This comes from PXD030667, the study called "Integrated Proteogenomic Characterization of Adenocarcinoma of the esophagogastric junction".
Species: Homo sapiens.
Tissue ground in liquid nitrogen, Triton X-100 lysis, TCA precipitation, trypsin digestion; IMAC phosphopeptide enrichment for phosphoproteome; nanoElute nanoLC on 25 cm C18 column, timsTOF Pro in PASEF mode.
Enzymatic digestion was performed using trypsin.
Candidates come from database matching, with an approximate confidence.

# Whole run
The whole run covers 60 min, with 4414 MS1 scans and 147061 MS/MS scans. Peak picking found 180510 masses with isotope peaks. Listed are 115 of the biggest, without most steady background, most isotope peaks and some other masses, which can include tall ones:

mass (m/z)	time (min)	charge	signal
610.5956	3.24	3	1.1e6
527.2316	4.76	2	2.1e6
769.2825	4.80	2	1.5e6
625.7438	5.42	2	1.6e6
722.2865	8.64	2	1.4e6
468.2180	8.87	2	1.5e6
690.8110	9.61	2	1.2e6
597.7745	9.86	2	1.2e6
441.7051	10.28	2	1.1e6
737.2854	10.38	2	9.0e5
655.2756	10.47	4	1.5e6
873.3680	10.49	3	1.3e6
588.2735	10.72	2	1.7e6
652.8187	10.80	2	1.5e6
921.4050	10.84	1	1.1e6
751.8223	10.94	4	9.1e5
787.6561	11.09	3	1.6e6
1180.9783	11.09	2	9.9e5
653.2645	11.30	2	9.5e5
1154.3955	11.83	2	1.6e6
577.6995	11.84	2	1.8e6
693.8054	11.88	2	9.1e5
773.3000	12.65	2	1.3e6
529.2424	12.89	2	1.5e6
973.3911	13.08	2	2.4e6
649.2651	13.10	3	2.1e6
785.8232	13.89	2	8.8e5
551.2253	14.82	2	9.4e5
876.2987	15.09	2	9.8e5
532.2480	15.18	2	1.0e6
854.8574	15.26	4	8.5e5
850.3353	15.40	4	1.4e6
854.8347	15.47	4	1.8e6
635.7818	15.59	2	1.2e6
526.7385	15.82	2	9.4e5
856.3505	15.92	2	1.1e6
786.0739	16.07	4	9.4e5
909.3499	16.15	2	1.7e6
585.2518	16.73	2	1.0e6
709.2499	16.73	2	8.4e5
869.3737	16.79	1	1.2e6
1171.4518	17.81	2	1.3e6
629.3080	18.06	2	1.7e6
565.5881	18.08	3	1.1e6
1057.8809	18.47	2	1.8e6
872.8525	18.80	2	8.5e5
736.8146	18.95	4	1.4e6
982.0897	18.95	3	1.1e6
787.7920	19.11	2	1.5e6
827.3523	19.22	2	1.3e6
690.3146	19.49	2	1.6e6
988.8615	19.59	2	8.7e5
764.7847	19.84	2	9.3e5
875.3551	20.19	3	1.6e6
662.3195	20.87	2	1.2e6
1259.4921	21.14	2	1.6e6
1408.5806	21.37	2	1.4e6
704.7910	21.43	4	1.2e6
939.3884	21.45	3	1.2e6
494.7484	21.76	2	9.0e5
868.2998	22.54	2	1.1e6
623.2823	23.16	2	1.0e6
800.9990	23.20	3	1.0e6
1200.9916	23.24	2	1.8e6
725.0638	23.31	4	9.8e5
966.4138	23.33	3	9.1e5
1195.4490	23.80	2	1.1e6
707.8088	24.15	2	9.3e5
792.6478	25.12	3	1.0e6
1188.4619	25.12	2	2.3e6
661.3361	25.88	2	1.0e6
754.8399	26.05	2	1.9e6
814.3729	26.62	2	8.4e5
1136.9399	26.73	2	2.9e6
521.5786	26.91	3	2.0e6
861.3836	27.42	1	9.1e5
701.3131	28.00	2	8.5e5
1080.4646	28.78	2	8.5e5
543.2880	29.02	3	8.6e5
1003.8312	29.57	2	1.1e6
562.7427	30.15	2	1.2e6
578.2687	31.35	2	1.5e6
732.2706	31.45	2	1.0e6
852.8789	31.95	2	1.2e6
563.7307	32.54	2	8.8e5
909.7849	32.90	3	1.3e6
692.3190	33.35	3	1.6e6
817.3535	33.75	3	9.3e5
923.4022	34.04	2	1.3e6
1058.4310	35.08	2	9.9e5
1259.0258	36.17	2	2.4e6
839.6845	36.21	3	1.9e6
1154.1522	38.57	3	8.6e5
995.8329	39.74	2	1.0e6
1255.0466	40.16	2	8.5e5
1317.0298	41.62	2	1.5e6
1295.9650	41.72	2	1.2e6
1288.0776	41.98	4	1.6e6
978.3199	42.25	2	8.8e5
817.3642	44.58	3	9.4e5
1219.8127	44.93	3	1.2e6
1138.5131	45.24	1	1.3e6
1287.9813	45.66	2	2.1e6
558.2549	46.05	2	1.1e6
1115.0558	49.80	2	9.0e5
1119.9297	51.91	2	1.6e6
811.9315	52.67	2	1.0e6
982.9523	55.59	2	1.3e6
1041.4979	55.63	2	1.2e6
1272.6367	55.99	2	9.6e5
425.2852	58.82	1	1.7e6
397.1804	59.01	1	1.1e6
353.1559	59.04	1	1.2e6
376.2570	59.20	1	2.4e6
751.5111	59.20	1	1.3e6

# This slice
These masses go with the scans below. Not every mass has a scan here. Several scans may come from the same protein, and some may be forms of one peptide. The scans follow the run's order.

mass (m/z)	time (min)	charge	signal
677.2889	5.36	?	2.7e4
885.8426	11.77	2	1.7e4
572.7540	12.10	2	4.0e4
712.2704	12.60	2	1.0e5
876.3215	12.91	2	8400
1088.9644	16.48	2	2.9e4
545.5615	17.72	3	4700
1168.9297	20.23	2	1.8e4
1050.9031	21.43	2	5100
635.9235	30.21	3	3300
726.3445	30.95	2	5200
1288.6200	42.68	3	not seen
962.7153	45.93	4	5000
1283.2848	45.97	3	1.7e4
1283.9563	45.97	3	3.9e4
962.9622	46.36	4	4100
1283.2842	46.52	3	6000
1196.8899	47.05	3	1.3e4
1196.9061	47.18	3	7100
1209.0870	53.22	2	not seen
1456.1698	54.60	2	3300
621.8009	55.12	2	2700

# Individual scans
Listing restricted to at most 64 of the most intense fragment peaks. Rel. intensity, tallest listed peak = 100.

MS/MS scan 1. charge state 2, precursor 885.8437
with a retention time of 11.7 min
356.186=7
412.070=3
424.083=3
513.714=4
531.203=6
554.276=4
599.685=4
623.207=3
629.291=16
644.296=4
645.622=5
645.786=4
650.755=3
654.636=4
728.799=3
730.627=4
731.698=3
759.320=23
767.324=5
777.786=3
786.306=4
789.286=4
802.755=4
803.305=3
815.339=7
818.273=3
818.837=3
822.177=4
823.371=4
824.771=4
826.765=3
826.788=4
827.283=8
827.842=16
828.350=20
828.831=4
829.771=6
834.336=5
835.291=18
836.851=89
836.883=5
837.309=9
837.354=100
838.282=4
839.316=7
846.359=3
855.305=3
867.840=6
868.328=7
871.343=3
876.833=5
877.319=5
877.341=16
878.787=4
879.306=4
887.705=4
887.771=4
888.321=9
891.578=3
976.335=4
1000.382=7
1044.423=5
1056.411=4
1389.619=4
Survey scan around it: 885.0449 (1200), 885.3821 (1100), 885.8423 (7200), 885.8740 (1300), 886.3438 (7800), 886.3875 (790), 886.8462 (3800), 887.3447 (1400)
Top hit: REEQTDTS[+79.9663]DGESVTH, speculative, 30%; else REEQTDT[+79.9663]SDGESVTH, speculative, 25%; else another sequence or form, tentative, 45%
These differ only in where the modification sits.
Source protein: Guanine nucleotide-binding protein-like 1 (GNL1, P36915), if the peptide is right
Peak assignments, taking the likeliest candidate: y(6) at 629.291 | b(5) at 644.296 | b(6) at 759.320 | p-H3PO4^2 at 836.851 | p-H3PO4^2+i at 837.354 | p-H2O^2 at 876.833 | p-NH3^2 at 877.341 | b(9)-H3PO4 at 1044.423

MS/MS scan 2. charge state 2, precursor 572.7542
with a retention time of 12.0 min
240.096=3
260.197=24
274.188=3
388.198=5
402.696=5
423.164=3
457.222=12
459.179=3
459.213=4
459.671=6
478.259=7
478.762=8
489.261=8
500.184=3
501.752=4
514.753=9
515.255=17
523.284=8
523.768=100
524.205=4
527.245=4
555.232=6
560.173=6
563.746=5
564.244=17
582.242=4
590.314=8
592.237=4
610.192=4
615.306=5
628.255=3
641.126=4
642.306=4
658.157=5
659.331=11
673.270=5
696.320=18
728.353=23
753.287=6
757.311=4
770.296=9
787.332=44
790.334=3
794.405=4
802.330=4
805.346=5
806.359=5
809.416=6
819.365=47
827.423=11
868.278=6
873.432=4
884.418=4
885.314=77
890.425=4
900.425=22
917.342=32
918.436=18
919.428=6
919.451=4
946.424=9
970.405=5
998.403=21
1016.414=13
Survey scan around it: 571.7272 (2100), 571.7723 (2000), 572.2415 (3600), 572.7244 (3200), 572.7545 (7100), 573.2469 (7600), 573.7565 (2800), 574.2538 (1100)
Top hit: KVC[+57.0215]S[+79.9663]TNDLK, firm, 98%
Source protein: Poly [ADP-ribose] polymerase 1 (PARP1, P09874)
Peak assignments: y(2) at 260.197 | b(3) at 388.198 | b(4)-H3PO4 at 457.222 | y(7)^2 at 459.179 | y(4) at 489.261 | p-H3PO4^2 at 523.768 | p-H2O^2 at 563.746 | p-NH3^2 at 564.244 | y(5) at 590.314 | y(6)-H3PO4 at 659.331 | y(6) at 757.311 | b(6) at 770.296 | b(7)-H3PO4 at 787.332 | y(7)-H3PO4 at 819.365 | b(7)-NH3 at 868.278 | b(7) at 885.314 | b(8)-H3PO4 at 900.425 | y(7) at 917.342 | y(8)-H3PO4 at 918.436 | a(8) at 970.405 | b(8) at 998.403 | y(8) at 1016.414

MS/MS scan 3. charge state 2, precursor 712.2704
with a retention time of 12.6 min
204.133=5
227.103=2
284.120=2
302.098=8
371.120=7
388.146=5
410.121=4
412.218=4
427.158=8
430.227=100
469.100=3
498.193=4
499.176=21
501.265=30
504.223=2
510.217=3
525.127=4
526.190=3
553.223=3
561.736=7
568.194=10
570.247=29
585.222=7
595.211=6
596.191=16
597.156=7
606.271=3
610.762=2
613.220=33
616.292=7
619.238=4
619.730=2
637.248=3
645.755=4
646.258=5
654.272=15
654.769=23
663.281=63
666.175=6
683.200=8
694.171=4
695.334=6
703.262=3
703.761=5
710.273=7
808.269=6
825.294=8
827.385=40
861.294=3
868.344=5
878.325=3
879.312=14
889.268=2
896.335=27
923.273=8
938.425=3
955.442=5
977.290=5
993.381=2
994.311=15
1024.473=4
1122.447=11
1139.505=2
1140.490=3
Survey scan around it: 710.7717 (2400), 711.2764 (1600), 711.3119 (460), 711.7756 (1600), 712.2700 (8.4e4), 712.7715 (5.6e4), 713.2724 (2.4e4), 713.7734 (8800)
Top hit: DADS[+79.9663]QNPDAPEGK, firm, 99%
Source protein: Coatomer subunit alpha (COPA, P53621)
Peak assignments: y(2) at 204.133 | PE internal at 227.103 | b(3) at 302.098 | b(4)-H3PO4 at 371.120 | y(4)-H2O at 412.218 | y(4) at 430.227 | b(4) at 469.100 | b(5)-H3PO4 at 499.176 | y(5) at 501.265 | PDAPE internal at 510.217 | y(11)-H3PO4^2 at 570.247 | b(5) at 597.156 | b(6)-H3PO4 at 613.220 | y(6) at 616.292 | y(11)^2 at 619.238 | y(12)-H2O^2 at 645.755 | y(12)-H2O^2+i at 646.258 | p-H3PO4^2 at 663.281 | b(6)-NH3 at 694.171 | y(7)-H2O at 695.334 | p-H2O^2 at 703.262 | p-NH3^2 at 703.761 | b(7)-H3PO4 at 710.273 | b(8)-H3PO4 at 825.294 | y(8) at 827.385 | b(9)-H3PO4 at 896.335 | b(8) at 923.273 | y(9)-NH3 at 938.425 | y(9) at 955.442 | b(9)-NH3 at 977.290 | b(10)-H3PO4 at 993.381 | b(9) at 994.311 | y(10)-H3PO4 at 1024.473 | y(10) at 1122.447 | y(11)-H3PO4 at 1139.505

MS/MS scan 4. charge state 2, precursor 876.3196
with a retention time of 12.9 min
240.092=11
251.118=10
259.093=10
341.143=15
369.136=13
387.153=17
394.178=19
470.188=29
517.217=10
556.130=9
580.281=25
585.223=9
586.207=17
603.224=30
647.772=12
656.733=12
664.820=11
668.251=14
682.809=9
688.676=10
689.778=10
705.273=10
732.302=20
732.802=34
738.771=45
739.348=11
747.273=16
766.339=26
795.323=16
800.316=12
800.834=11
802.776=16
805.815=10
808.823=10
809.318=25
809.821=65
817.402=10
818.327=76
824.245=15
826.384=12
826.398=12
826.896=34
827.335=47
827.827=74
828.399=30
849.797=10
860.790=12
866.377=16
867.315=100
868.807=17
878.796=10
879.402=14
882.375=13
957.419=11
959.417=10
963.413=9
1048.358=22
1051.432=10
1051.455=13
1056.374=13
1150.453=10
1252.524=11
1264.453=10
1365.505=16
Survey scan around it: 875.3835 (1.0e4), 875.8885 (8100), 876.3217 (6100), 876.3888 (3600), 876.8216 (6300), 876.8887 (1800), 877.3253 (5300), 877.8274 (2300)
Top hit: EEQTDTS[+79.9663]DGESVTHH, good, 90%; else EEQTDT[+79.9663]SDGESVTHH, speculative, 10%
These differ only in where the modification sits.
Source protein: Guanine nucleotide-binding protein-like 1 (GNL1, P36915)
Peak assignments, taking the likeliest candidate: b(2) at 259.093 | b(3)-H2O at 369.136 | b(3) at 387.153 | y(3) at 394.178 | b(4)-H2O at 470.188 | y(5) at 580.281 | b(5)-H2O at 585.223 | b(5)-NH3 at 586.207 | b(5) at 603.224 | y(13)-NH3^2 at 738.771 | y(13)^2 at 747.273 | y(7) at 766.339 | p-H3PO4^2 at 827.335 | p-H2O^2 at 867.315 | y(9) at 1048.358 | y(10)-H3PO4 at 1051.432 | y(11) at 1264.453 | y(12) at 1365.505

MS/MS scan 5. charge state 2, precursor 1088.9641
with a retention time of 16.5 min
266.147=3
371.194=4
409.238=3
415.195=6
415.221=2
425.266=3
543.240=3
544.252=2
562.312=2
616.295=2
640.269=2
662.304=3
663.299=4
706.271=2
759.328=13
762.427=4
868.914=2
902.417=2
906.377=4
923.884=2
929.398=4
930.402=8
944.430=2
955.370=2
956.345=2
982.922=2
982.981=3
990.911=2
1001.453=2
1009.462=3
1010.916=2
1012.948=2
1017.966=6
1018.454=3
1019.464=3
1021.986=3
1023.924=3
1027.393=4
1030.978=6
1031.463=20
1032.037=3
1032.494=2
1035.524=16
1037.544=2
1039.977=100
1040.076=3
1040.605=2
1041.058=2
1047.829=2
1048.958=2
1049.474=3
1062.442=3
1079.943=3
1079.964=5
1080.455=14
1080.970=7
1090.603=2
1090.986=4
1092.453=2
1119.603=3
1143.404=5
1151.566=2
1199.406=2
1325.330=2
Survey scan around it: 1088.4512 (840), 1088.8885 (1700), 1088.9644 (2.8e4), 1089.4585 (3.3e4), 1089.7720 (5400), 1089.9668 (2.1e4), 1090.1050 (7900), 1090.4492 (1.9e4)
Top hit: REEQTDTS[+79.9663]DGESVTHHIR, fair, 70%; else REEQTDT[+79.9663]SDGESVTHHIR, speculative, 20%
These differ only in where the modification sits.
Source protein: Guanine nucleotide-binding protein-like 1 (GNL1, P36915)
Peak assignments, taking the likeliest candidate: b(3) at 415.195 | y(3) at 425.266 | y(4) at 562.312 | b(6) at 759.328 | y(6) at 762.427 | b(8)-H3PO4 at 929.398 | y(17)^2 at 1010.916 | b(8) at 1027.393 | y(9) at 1035.524 | p-H3PO4^2 at 1039.977 | p-H2O^2 at 1079.964 | p-NH3^2 at 1080.455 | b(10) at 1199.406

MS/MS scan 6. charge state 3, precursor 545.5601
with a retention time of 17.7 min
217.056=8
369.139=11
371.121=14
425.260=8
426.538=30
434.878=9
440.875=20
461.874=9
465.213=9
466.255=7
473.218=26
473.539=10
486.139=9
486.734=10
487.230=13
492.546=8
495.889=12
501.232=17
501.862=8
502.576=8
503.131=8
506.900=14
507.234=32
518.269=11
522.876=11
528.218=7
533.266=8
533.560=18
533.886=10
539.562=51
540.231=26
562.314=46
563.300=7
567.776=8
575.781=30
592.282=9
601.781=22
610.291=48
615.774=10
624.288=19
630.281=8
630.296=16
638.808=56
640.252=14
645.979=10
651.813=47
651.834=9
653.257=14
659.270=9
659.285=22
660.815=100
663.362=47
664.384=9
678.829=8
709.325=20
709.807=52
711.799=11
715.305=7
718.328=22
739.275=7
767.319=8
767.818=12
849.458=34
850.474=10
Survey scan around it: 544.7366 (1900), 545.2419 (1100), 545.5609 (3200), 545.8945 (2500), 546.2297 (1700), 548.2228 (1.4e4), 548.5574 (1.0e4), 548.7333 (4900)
Top hit: TDTS[+79.9663]DGESVTHHIR, firm, 98%
Source protein: Guanine nucleotide-binding protein-like 1 (GNL1, P36915)
Peak assignments: y(3) at 425.260 | y(12)^3 at 473.539 | y(9)^2 at 518.269 | p-H2O^3 at 539.562 | y(4) at 562.314 | y(10)^2 at 575.781 | y(11)-H3PO4^2 at 610.291 | y(11)^2 at 659.285 | y(12)-H3PO4^2 at 660.815 | y(5) at 663.362 | y(12)^2 at 709.807 | y(13)-H3PO4^2 at 718.328 | y(13)^2 at 767.319 | y(13)^2+i at 767.818 | y(7) at 849.458

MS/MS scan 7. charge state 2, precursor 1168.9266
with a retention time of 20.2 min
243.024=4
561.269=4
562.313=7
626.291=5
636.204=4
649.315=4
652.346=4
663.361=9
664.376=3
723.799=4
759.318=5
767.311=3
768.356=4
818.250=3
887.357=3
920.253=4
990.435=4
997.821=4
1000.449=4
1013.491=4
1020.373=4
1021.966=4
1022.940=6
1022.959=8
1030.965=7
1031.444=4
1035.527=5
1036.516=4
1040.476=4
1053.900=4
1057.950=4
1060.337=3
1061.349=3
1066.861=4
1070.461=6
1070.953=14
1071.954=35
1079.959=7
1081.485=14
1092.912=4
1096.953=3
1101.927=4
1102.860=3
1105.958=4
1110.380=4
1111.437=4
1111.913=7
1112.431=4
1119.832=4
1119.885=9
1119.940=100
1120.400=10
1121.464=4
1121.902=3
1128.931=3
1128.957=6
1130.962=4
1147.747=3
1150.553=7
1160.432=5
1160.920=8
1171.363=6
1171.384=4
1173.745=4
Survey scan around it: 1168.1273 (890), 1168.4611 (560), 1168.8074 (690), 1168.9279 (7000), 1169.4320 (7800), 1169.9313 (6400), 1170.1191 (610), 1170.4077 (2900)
Top hit: REEQT[+79.9663]DT[+79.9663]S[+79.9663]DGESVTHHIR, speculative, 35%; else another sequence or form, fair, 65%
Source protein: Guanine nucleotide-binding protein-like 1 (GNL1, P36915), if the peptide is right
Peak assignments: y(4) at 562.313 | b(5)-H3PO4 at 626.291 | y(5) at 663.361 | y(9) at 1035.527 | p-H3PO4^2 at 1119.940 | y(10) at 1150.553 | p-NH3^2 at 1160.432

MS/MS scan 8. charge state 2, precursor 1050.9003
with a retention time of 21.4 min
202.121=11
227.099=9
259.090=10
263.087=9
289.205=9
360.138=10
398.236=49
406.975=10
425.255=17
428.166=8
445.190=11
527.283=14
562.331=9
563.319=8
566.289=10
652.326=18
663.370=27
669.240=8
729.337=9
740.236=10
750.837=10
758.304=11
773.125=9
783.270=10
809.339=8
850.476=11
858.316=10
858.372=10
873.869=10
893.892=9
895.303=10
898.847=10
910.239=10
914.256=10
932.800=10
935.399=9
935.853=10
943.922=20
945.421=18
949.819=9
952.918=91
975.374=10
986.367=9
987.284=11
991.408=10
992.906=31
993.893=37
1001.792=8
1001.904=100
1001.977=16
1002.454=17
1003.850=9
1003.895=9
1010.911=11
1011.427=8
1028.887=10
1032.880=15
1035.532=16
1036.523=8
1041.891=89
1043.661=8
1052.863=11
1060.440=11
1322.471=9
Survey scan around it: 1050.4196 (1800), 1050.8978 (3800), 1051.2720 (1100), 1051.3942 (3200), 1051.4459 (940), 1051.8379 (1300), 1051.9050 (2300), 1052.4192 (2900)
Top hit: EEQTDT[+79.9663]S[+79.9663]DGESVTHHIR, tentative, 50%; else EEQT[+79.9663]DTS[+79.9663]DGESVTHHIR, speculative, 30%; else EEQT[+79.9663]DT[+79.9663]SDGESVTHHIR, speculative, 15%
These differ only in where the modification sits.
Source protein: Guanine nucleotide-binding protein-like 1 (GNL1, P36915)
Peak assignments, taking the likeliest candidate: b(2) at 259.090 | y(3) at 425.255 | y(4) at 562.331 | y(5) at 663.370 | y(13)-H3PO4^2 at 758.304 | b(15)-H3PO4^2 at 858.316 | y(16)^2 at 986.367 | p-H3PO4^2 at 1001.904 | y(9) at 1035.532 | p-H2O^2 at 1041.891

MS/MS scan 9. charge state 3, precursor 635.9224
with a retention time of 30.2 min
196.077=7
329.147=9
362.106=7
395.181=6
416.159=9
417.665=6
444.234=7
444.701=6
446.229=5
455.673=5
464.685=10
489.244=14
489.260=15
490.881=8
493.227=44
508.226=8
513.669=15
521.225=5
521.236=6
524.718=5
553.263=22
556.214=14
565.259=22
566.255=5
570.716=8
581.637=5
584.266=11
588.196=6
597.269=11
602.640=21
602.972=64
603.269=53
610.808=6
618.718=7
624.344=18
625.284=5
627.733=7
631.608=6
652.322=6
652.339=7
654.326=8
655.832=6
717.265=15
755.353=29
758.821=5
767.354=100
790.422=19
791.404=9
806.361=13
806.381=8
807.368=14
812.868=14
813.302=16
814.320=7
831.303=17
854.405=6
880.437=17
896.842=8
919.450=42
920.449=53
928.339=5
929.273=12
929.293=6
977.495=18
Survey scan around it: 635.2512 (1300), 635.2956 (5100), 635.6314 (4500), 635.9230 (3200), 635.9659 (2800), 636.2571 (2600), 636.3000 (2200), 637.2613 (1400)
Top hit: GGS[+79.9663]DDSSKDPIDVNYEK, firm, 98%
Source protein: Poly [ADP-ribose] polymerase 1 (PARP1, P09874)
Peak assignments: DVN internal at 329.147 | b(9)-H3PO4^2 at 416.159 | b(10)-H3PO4^2 at 464.685 | y(8)^2 at 489.244 | b(10)^2 at 513.669 | b(11)-H3PO4^2 at 521.225 | y(4) at 553.263 | b(7)-H3PO4 at 588.196 | p-H3PO4^3 at 603.269 | y(10)^2 at 610.808 | b(12)-H2O^2 at 618.718 | b(12)^2 at 627.733 | y(5) at 652.322 | y(11)^2 at 654.326 | y(13)^2 at 755.353 | y(6) at 767.354 | y(14)^2 at 812.868 | b(9)-H3PO4 at 831.303 | y(7) at 880.437 | b(9) at 929.293 | y(8) at 977.495

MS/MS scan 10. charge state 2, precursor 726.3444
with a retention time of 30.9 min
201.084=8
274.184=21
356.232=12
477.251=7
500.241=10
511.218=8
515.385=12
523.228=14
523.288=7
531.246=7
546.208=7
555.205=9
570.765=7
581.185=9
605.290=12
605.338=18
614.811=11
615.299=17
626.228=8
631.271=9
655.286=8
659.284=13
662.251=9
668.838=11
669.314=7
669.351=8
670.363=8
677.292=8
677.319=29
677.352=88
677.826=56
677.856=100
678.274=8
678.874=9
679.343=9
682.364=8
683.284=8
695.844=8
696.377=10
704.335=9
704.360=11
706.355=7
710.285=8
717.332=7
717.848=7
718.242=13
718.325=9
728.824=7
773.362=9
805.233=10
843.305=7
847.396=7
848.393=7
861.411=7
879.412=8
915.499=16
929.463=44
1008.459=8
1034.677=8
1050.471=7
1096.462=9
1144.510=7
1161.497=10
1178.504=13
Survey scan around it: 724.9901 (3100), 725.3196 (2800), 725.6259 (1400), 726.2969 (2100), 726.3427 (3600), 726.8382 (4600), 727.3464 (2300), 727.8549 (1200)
Top hit: KNLS[+79.9663]PGAVESDVR, firm, 99%
Source protein: Coatomer subunit alpha (COPA, P53621)
Peak assignments: y(2) at 274.184 | b(3) at 356.232 | b(4) at 523.228 | y(5) at 605.290 | b(6)-H2O at 659.284 | b(6) at 677.292 | p-H3PO4^2 at 677.352 | p-H3PO4^2+i at 677.856 | y(6) at 704.360 | p-H2O^2 at 717.332 | p-NH3^2 at 717.848 | b(8) at 847.396 | b(8)+i at 848.393 | y(9) at 929.463 | y(10) at 1096.462 | b(11)-NH3 at 1161.497 | b(11) at 1178.504

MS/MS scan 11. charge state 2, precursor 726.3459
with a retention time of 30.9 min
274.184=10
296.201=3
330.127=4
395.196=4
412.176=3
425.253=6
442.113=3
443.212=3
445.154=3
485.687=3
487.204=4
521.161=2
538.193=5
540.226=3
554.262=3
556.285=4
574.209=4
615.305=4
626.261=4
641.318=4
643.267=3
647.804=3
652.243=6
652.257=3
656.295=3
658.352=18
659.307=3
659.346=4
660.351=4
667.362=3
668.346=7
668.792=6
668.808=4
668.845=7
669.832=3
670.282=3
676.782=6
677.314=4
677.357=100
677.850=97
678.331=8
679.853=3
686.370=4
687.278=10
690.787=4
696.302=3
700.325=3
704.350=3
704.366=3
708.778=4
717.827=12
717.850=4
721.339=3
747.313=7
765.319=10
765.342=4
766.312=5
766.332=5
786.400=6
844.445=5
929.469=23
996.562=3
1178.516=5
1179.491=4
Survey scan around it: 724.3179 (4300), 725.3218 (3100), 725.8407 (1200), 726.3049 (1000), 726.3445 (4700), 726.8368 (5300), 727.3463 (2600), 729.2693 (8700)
Same precursor as scan 10 and at about the same time. The peaks in common include scan 10's b(11), y(2), y(6) and y(9).
Top hit: KNLS[+79.9663]PGAVESDVR, good, 90%
Source protein: Coatomer subunit alpha (COPA, P53621)
Peak assignments: y(2) at 274.184 | b(4)-H3PO4 at 425.253 | y(10)-NH3^2 at 540.226 | y(11)-H3PO4^2 at 556.285 | b(6) at 677.314 | p-H3PO4^2 at 677.357 | y(6) at 704.350 | p-NH3^2 at 717.827 | y(9) at 929.469 | b(11) at 1178.516

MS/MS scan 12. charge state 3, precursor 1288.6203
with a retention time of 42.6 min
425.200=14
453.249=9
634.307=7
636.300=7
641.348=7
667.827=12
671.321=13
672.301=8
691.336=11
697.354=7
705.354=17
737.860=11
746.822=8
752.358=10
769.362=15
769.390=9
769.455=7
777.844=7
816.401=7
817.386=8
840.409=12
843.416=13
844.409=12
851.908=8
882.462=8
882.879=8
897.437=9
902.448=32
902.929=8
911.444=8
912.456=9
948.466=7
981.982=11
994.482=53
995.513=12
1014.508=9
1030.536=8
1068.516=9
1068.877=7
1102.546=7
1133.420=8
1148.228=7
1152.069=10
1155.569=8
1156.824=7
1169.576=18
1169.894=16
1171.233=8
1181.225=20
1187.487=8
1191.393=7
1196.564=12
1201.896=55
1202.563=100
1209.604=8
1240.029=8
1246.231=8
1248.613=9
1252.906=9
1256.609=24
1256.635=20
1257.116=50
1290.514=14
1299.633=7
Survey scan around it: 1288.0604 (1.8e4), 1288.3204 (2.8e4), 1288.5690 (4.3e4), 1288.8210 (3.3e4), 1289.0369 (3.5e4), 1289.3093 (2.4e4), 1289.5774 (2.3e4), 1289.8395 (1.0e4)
Top hit: IFPPETSASVAAT[+79.9663]PPPSTASAPAAVNSSASADKPLSNM[+15.9949]K, tentative, 45%; else IFPPETSAS[+79.9663]VAATPPPSTASAPAAVNSSASADKPLSNM[+15.9949]K, speculative, 5%; else another sequence or form, tentative, 50%
These differ only in where the modification sits.
Source protein: Poly [ADP-ribose] polymerase 1 (PARP1, P09874), if the peptide is right
Peak assignments, taking the likeliest candidate: y(6) at 705.354 | y(7)-CH4SO at 769.455 | b(8) at 843.416 | y(18)^2 at 902.448 | y(8) at 948.466 | y(37)^3 at 1201.896 | y(26)^2 at 1256.609 | y(26)^2+i at 1257.116

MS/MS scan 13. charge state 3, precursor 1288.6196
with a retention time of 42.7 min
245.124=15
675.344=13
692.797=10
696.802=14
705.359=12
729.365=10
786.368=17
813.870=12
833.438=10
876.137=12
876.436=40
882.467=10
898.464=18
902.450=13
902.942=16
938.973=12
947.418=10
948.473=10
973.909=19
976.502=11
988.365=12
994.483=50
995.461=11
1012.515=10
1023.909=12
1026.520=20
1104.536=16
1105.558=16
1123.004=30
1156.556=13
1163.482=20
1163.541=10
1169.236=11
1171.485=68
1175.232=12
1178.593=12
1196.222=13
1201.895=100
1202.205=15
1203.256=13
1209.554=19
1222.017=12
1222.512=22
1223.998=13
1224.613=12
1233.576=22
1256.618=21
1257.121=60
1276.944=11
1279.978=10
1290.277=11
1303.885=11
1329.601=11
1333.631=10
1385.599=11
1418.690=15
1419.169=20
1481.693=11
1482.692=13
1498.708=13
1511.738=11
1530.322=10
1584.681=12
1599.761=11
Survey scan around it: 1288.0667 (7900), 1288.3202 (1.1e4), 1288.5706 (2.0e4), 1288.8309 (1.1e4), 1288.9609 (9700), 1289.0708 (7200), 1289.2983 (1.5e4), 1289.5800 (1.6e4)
Top hit: IFPPETSASVAAT[+79.9663]PPPSTASAPAAVNSSASADKPLSNM[+15.9949]K, speculative, 35%; else IFPPETSAS[+79.9663]VAATPPPSTASAPAAVNSSASADKPLSNM[+15.9949]K, speculative, 10%; else IFPPETS[+79.9663]ASVAATPPPSTASAPAAVNSSASADKPLSNM[+15.9949]K, speculative, 10%; else another sequence or form, tentative, 45%
These differ only in where the modification sits.
Source protein: Poly [ADP-ribose] polymerase 1 (PARP1, P09874), if the peptide is right
Peak assignments, taking the likeliest candidate: y(6) at 705.359 | y(18)^2 at 902.450 | y(8) at 948.473 | y(37)^3 at 1201.895 | y(26)^2 at 1256.618 | y(26)^2+i at 1257.121 | y(13)-H2O at 1333.631 | y(30)-H3PO4^2 at 1418.690

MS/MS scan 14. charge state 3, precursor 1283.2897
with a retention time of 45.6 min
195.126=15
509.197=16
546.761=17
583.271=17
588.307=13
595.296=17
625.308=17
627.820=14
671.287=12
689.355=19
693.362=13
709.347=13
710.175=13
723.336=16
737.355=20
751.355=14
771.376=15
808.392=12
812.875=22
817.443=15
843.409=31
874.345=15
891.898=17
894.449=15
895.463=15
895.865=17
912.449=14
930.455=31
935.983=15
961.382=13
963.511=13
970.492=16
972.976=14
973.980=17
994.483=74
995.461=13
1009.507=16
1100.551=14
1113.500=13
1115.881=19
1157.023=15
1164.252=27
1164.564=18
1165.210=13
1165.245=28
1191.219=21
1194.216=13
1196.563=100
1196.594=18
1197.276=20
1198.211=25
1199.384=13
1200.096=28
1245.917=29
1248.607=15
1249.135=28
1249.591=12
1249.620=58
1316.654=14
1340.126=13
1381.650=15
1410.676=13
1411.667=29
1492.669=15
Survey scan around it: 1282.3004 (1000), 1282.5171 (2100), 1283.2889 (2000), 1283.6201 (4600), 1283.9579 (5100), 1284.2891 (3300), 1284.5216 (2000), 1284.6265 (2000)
Top hit: IFPPETSASVAAT[+79.9663]PPPSTASAPAAVNSSASADKPLSNMK, tentative, 45%; else another sequence or form, tentative, 55%
Source protein: Poly [ADP-ribose] polymerase 1 (PARP1, P09874), if the peptide is right
Peak assignments: y(6) at 689.355 | y(7) at 817.443 | b(8) at 843.409 | y(18)^2 at 894.449 | b(9)-H2O at 912.449 | b(9) at 930.455 | b(11) at 1100.551 | y(37)^3 at 1196.563 | y(25)^2 at 1200.096 | y(12) at 1248.607 | y(30)-H3PO4^2 at 1410.676

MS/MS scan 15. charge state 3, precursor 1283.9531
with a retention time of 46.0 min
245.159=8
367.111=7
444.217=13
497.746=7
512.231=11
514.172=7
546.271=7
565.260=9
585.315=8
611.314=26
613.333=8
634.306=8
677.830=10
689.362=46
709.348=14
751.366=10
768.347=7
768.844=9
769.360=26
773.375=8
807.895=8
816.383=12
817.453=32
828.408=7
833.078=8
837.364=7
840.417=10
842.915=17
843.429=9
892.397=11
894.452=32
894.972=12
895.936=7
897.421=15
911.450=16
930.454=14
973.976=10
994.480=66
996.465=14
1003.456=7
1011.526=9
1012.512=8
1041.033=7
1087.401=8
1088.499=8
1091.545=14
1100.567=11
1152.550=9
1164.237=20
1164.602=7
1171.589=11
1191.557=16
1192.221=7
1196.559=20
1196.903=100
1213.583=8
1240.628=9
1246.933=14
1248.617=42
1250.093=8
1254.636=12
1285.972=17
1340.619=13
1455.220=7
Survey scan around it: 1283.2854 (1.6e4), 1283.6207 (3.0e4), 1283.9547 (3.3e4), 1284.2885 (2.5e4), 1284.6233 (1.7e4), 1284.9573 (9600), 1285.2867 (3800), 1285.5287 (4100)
Top hit: IFPPETSASVAATPPPSTAS[+79.9663]APAAVNSSASADKPLSNMK with an M+2 precursor, speculative, 25%; else IFPPETSASVAATPPPS[+79.9663]TASAPAAVNSSASADKPLSNMK with an M+2 precursor, speculative, 15%; else IFPPETSASVAATPPPST[+79.9663]ASAPAAVNSSASADKPLSNMK with an M+2 precursor, speculative, 10%; else IFPPETSASVAAT[+79.9663]PPPSTASAPAAVNSSASADKPLSNMK with an M+2 precursor, speculative, 5%; else another sequence or form, tentative, 45%
These differ only in where the modification sits.
Source protein: Poly [ADP-ribose] polymerase 1 (PARP1, P09874), if the peptide is right
Peak assignments, taking the likeliest candidate: PPETS internal at 512.231 | y(6) at 689.362 | y(7) at 817.453 | b(8) at 843.429 | y(18)^2 at 894.452 | b(9) at 930.454 | b(10)-H2O at 1011.526 | b(11) at 1100.567 | b(12) at 1171.589 | y(24)^2 at 1191.557 | y(37)^3 at 1196.559 | y(37)^3+i at 1196.903 | y(12) at 1248.617 | b(13)-H2O at 1254.636

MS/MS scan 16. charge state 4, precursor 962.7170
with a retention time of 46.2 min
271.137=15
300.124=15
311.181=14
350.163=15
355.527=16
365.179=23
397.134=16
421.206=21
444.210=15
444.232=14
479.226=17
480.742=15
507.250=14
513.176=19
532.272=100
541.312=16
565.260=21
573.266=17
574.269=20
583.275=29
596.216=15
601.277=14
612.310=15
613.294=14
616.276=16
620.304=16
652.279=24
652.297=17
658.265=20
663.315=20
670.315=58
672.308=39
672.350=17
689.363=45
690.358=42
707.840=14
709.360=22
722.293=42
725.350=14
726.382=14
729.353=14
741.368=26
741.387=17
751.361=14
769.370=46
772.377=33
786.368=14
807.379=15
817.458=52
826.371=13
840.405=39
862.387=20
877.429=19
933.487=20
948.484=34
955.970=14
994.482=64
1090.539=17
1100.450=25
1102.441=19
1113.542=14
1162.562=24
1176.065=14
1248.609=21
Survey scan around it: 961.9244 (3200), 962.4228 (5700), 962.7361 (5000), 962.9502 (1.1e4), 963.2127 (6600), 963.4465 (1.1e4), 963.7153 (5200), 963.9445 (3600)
Top hit: IFPPETSASVAAT[+79.9663]PPPSTASAPAAVNSSASADKPLSNMK, speculative, 20%; else IFPPETSAS[+79.9663]VAATPPPSTASAPAAVNSSASADKPLSNMK, speculative, 15%; else IFPPETSASVAATPPPSTAS[+79.9663]APAAVNSSASADKPLSNMK, speculative, 5%; else IFPPETSASVAATPPPS[+79.9663]TASAPAAVNSSASADKPLSNMK, speculative, 5%; else another sequence or form, tentative, 55%
These differ only in where the modification sits.
Source protein: Poly [ADP-ribose] polymerase 1 (PARP1, P09874), if the peptide is right
Peak assignments, taking the likeliest candidate: y(4) at 479.226 | y(19)^3 at 620.304 | y(6)-NH3 at 672.350 | y(6) at 689.363 | y(14)^2 at 725.350 | b(7) at 772.377 | y(7) at 817.458 | y(10) at 1090.539 | y(12) at 1248.609

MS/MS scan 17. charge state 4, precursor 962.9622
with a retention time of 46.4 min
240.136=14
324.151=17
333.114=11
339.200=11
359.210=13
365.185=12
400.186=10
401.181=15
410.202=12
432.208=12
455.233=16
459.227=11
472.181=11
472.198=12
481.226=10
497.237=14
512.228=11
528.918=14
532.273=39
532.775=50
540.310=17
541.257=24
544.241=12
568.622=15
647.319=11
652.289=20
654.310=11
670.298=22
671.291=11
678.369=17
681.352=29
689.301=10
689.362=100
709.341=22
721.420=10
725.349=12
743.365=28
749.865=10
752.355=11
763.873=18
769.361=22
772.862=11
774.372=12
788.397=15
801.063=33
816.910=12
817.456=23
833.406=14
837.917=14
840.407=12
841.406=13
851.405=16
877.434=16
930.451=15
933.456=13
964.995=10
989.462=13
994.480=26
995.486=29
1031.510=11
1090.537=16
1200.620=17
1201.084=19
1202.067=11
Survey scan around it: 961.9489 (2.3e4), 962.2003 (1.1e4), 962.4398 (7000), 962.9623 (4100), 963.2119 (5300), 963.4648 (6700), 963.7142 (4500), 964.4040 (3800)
Top hit: IFPPETSASVAAT[+79.9663]PPPSTASAPAAVNSSASADKPLSNMK with an M+1 precursor, speculative, 30%; else IFPPETSASVAATPPPS[+79.9663]TASAPAAVNSSASADKPLSNMK with an M+1 precursor, speculative, 10%; else IFPPETSASVAATPPPSTAS[+79.9663]APAAVNSSASADKPLSNMK with an M+1 precursor, speculative, 5%; else another sequence or form, tentative, 55%
These differ only in where the modification sits.
Source protein: Poly [ADP-ribose] polymerase 1 (PARP1, P09874), if the peptide is right
Peak assignments, taking the likeliest candidate: y(6) at 689.362 | y(14)^2 at 725.349 | y(7) at 817.456 | b(9) at 930.451 | y(10) at 1090.537

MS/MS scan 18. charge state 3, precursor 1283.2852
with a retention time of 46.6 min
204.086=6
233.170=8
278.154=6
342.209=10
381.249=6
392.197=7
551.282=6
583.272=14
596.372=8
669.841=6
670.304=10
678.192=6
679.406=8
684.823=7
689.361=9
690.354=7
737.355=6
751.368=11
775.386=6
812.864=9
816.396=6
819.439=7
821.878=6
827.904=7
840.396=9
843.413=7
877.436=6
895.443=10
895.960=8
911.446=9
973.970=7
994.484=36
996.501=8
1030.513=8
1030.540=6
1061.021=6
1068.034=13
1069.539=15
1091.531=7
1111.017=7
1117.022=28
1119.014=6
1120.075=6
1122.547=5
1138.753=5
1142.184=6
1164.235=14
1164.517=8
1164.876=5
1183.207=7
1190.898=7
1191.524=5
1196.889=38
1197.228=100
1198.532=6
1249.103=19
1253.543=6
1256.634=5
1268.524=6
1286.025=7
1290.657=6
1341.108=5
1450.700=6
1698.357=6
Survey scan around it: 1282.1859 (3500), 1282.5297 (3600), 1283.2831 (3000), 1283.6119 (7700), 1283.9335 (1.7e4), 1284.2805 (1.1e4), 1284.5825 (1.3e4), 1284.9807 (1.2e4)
Top hit: IFPPETSASVAATPPPSTASAPAAVNSSAS[+79.9663]ADKPLSNMK, speculative, 20%; else IFPPETSASVAATPPPSTASAPAAVNSS[+79.9663]ASADKPLSNMK, speculative, 10%; else IFPPETSASVAATPPPSTASAPAAVNS[+79.9663]SASADKPLSNMK, speculative, 10%; else IFPPETSASVAAT[+79.9663]PPPSTASAPAAVNSSASADKPLSNMK, speculative, 5%; else another sequence or form, tentative, 55%
These differ only in where the modification sits.
Source protein: Poly [ADP-ribose] polymerase 1 (PARP1, P09874), if the peptide is right
Peak assignments, taking the likeliest candidate: y(2) at 278.154 | y(3) at 392.197 | y(6) at 689.361 | b(8) at 843.413 | y(30)-H2O^2 at 1450.700

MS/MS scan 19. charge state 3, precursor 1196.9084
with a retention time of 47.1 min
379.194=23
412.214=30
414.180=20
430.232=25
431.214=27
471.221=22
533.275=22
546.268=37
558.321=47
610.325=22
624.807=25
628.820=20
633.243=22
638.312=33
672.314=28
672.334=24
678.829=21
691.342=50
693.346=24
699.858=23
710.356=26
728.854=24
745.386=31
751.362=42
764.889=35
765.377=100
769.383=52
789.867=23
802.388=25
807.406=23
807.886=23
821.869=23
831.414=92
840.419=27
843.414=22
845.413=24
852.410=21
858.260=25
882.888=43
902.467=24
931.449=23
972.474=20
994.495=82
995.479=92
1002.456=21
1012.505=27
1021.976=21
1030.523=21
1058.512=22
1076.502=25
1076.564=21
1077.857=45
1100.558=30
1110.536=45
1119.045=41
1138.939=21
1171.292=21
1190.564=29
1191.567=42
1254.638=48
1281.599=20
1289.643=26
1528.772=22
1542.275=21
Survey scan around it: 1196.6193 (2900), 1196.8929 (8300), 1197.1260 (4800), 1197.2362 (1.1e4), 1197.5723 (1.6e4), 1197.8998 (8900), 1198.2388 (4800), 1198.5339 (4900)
Top hit: IFPPETSASVAAT[+79.9663]PPPSTASAPAAVNSSASADKPLSN, fair, 75%; else another sequence or form, speculative, 25%
Source protein: Poly [ADP-ribose] polymerase 1 (PARP1, P09874), if the peptide is right
Peak assignments: PPPS internal at 379.194 | y(4)-H2O at 412.214 | y(4) at 430.232 | FPPE internal at 471.221 | y(5) at 558.321 | y(14)-NH3^2 at 672.334 | y(16)^2 at 764.889 | y(8) at 831.414 | b(8) at 843.414 | y(9) at 902.467 | y(10)-NH3 at 972.474 | y(11)-H2O at 1058.512 | y(11) at 1076.502 | b(11) at 1100.558 | y(24)-NH3^2 at 1110.536 | y(24)^2 at 1119.045 | y(12) at 1190.564 | y(12)+i at 1191.567 | b(13)-H3PO4 at 1254.638 | y(13) at 1289.643 | y(16) at 1528.772

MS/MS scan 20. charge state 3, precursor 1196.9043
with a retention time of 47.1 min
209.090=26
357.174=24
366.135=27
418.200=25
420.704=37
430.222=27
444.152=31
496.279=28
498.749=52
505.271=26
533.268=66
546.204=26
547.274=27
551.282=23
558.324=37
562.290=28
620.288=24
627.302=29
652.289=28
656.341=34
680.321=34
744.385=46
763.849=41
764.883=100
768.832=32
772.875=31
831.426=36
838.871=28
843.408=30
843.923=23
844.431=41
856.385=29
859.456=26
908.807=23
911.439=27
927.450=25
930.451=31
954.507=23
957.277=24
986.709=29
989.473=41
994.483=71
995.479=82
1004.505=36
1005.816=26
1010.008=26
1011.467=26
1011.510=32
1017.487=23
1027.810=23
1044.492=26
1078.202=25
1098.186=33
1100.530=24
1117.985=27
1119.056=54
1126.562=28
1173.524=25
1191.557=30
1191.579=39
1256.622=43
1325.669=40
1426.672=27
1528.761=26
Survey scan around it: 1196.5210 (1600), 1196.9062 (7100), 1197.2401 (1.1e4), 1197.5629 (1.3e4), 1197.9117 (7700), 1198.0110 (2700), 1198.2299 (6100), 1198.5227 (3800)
Top hit: IFPPETSASVAAT[+79.9663]PPPSTASAPAAVNSSASADKPLSN, fair, 75%; else IFPPETSAS[+79.9663]VAATPPPSTASAPAAVNSSASADKPLSN, speculative, 5%; else IFPPETS[+79.9663]ASVAATPPPSTASAPAAVNSSASADKPLSN, speculative, 5%; else another sequence or form, speculative, 15%
These differ only in where the modification sits.
Source protein: Poly [ADP-ribose] polymerase 1 (PARP1, P09874)
Peak assignments, taking the likeliest candidate: PSTA internal at 357.174 | y(4) at 430.222 | PPPSTA internal at 551.282 | y(5) at 558.324 | y(7) at 744.385 | y(16)^2 at 764.883 | y(8) at 831.426 | b(8) at 843.408 | y(18)^2 at 843.923 | y(18)^2+i at 844.431 | b(9) at 930.451 | y(10) at 989.473 | b(10)-H2O at 1011.510 | y(24)^2 at 1119.056 | y(12)-NH3 at 1173.524 | y(16) at 1528.761

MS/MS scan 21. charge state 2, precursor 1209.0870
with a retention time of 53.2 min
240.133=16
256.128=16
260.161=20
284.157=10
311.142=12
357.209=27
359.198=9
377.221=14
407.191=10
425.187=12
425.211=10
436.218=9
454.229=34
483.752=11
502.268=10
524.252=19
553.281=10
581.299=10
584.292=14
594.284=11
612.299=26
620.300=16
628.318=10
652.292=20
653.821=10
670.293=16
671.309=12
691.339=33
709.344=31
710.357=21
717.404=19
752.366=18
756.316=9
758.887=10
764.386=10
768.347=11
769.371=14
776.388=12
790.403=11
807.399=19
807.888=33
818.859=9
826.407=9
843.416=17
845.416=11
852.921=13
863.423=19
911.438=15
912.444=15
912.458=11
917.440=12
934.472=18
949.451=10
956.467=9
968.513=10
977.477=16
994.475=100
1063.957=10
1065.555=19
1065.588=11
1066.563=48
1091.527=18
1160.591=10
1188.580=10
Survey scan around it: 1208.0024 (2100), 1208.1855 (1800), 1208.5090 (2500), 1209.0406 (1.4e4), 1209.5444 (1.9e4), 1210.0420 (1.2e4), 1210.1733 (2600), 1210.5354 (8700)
Top hit: IFPPETSASVAAT[+79.9663]PPPSTASAPAAV, tentative, 50%; else IFPPETSAS[+79.9663]VAATPPPSTASAPAAV, speculative, 5%; else another sequence or form, tentative, 45%
These differ only in where the modification sits.
Source protein: Poly [ADP-ribose] polymerase 1 (PARP1, P09874), if the peptide is right
Peak assignments, taking the likeliest candidate: y(3) at 260.161 | y(4) at 357.209 | b(8) at 843.416 | b(9)-H2O at 912.444 | y(11) at 968.513 | y(12) at 1065.555

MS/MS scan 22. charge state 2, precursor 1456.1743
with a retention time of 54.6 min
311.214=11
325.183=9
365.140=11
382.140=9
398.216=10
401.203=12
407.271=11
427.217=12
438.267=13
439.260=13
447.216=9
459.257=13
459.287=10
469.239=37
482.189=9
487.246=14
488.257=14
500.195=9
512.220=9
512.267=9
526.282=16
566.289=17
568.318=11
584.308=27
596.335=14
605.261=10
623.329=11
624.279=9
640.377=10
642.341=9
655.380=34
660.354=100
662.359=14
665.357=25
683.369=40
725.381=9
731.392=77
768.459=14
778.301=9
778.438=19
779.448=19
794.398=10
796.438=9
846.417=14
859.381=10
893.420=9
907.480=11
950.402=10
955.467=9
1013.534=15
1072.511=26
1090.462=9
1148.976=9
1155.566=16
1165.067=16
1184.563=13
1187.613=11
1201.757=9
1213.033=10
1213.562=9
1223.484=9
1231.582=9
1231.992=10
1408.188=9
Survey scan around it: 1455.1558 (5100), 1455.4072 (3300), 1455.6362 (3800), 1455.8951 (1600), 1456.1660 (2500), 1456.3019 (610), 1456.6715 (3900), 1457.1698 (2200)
Top hit: SLGTGAPVIESPYGETIS[+79.9663]PEDAPESISK, fair, 80%; else SLGTGAPVIESPYGET[+79.9663]ISPEDAPESISK, speculative, 5%; else another sequence or form, speculative, 15%
These differ only in where the modification sits.
Source protein: Cleavage stimulation factor subunit 2 (CSTF2, P33240)
Peak assignments, taking the likeliest candidate: GAPV internal at 325.183 | GETI internal at 401.203 | IESP internal at 427.217 | a(6) at 459.257 | b(6)-H2O at 469.239 | b(6) at 487.246 | PVIES internal at 526.282 | b(7)-H2O at 566.289 | b(7) at 584.308 | y(6)-H2O at 642.341 | y(6) at 660.354 | b(8)-H2O at 665.357 | b(8) at 683.369 | y(7) at 731.392 | b(9)-H2O at 778.438 | y(8) at 846.417 | b(10)-H2O at 907.480 | y(17)^2 at 950.402 | y(10) at 1072.511 | y(22)^2 at 1213.033

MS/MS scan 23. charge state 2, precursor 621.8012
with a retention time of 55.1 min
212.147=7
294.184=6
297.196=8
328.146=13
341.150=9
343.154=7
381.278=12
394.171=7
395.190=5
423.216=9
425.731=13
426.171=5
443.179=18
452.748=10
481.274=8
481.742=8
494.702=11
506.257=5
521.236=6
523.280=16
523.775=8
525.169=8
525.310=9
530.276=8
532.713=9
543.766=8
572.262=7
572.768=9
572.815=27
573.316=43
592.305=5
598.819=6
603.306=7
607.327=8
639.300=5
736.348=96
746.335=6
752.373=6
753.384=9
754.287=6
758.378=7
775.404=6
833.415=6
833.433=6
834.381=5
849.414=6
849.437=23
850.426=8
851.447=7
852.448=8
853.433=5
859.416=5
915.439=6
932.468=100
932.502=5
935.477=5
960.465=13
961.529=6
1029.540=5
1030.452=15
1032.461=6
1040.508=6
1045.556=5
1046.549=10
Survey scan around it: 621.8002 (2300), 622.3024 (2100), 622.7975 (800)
Top hit: VLT[+79.9663]IDPTEFK, firm, 99%
Source protein: Coatomer subunit alpha (COPA, P53621)
Peak assignments: y(2) at 294.184 | PTE internal at 328.146 | b(3) at 394.171 | y(3) at 423.216 | y(4)-H2O at 506.257 | y(9)-H3PO4^2 at 523.280 | y(9)^2 at 572.262 | y(9)^2+i at 572.768 | p-H3PO4^2 at 572.815 | y(5)-H2O at 603.306 | y(6) at 736.348 | y(7) at 849.437 | b(8)-H3PO4 at 851.447 | y(8)-H3PO4 at 932.468 | y(8) at 1030.452 | y(9)-H3PO4 at 1045.556

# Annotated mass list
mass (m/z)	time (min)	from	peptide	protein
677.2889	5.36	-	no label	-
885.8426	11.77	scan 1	REEQTDTS[+79.9663]DGESVTH (only a guess)	GNL1, if the peptide is right
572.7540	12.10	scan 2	KVC[+57.0215]S[+79.9663]TNDLK	PARP1
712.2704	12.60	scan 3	DADS[+79.9663]QNPDAPEGK	COPA
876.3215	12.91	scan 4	EEQTDTS[+79.9663]DGESVTHH (site uncertain)	GNL1
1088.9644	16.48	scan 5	REEQTDTS[+79.9663]DGESVTHHIR (site uncertain)	GNL1
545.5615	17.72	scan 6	TDTS[+79.9663]DGESVTHHIR	GNL1
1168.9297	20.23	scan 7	REEQT[+79.9663]DT[+79.9663]S[+79.9663]DGESVTHHIR (only a guess)	GNL1, if the peptide is right
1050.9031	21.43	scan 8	EEQTDT[+79.9663]S[+79.9663]DGESVTHHIR (site uncertain)	GNL1
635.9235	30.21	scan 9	GGS[+79.9663]DDSSKDPIDVNYEK	PARP1
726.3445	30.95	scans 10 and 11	KNLS[+79.9663]PGAVESDVR	COPA
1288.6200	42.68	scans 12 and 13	IFPPETSASVAAT[+79.9663]PPPSTASAPAAVNSSASADKPLSNM[+15.9949]K (only a guess)	PARP1, if the peptide is right
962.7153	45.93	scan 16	IFPPETSASVAAT[+79.9663]PPPSTASAPAAVNSSASADKPLSNMK (only a guess)	PARP1, if the peptide is right
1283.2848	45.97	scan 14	IFPPETSASVAAT[+79.9663]PPPSTASAPAAVNSSASADKPLSNMK (only a guess)	PARP1, if the peptide is right
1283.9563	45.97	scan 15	IFPPETSASVAATPPPSTAS[+79.9663]APAAVNSSASADKPLSNMK with an M+2 precursor (only a guess)	PARP1, if the peptide is right
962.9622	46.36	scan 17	IFPPETSASVAAT[+79.9663]PPPSTASAPAAVNSSASADKPLSNMK with an M+1 precursor (only a guess)	PARP1, if the peptide is right
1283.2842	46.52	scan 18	IFPPETSASVAATPPPSTASAPAAVNSSAS[+79.9663]ADKPLSNMK (only a guess)	PARP1, if the peptide is right
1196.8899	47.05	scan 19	IFPPETSASVAAT[+79.9663]PPPSTASAPAAVNSSASADKPLSN (uncertain)	PARP1, if the peptide is right
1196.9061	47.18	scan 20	IFPPETSASVAAT[+79.9663]PPPSTASAPAAVNSSASADKPLSN (site uncertain)	PARP1
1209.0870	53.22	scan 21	IFPPETSASVAAT[+79.9663]PPPSTASAPAAV (uncertain)	PARP1, if the peptide is right
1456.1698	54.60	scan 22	SLGTGAPVIESPYGETIS[+79.9663]PEDAPESISK (site uncertain)	CSTF2
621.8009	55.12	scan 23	VLT[+79.9663]IDPTEFK	COPA

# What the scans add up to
- Scans 2, 9 and 20: 3 peptides of Poly [ADP-ribose] polymerase 1 (PARP1, P09874). These scans cover residues 254-262, 356-392 and 780-796 of its 1014 residues. Scans 12, 13, 14, 15, 16, 17, 18, 19 and 21 may belong here too.
- Scans 3, 10, 11 and 23: 3 peptides of Coatomer subunit alpha (COPA, P53621). These scans cover residues 170-182, 399-411 and 589-598 of its 1224 residues.
- Scans 4, 5, 6 and 8: 4 peptides of Guanine nucleotide-binding protein-like 1 (GNL1, P36915). These scans cover residues 44-61 of its 607 residues. Scans 1 and 7 may belong here too.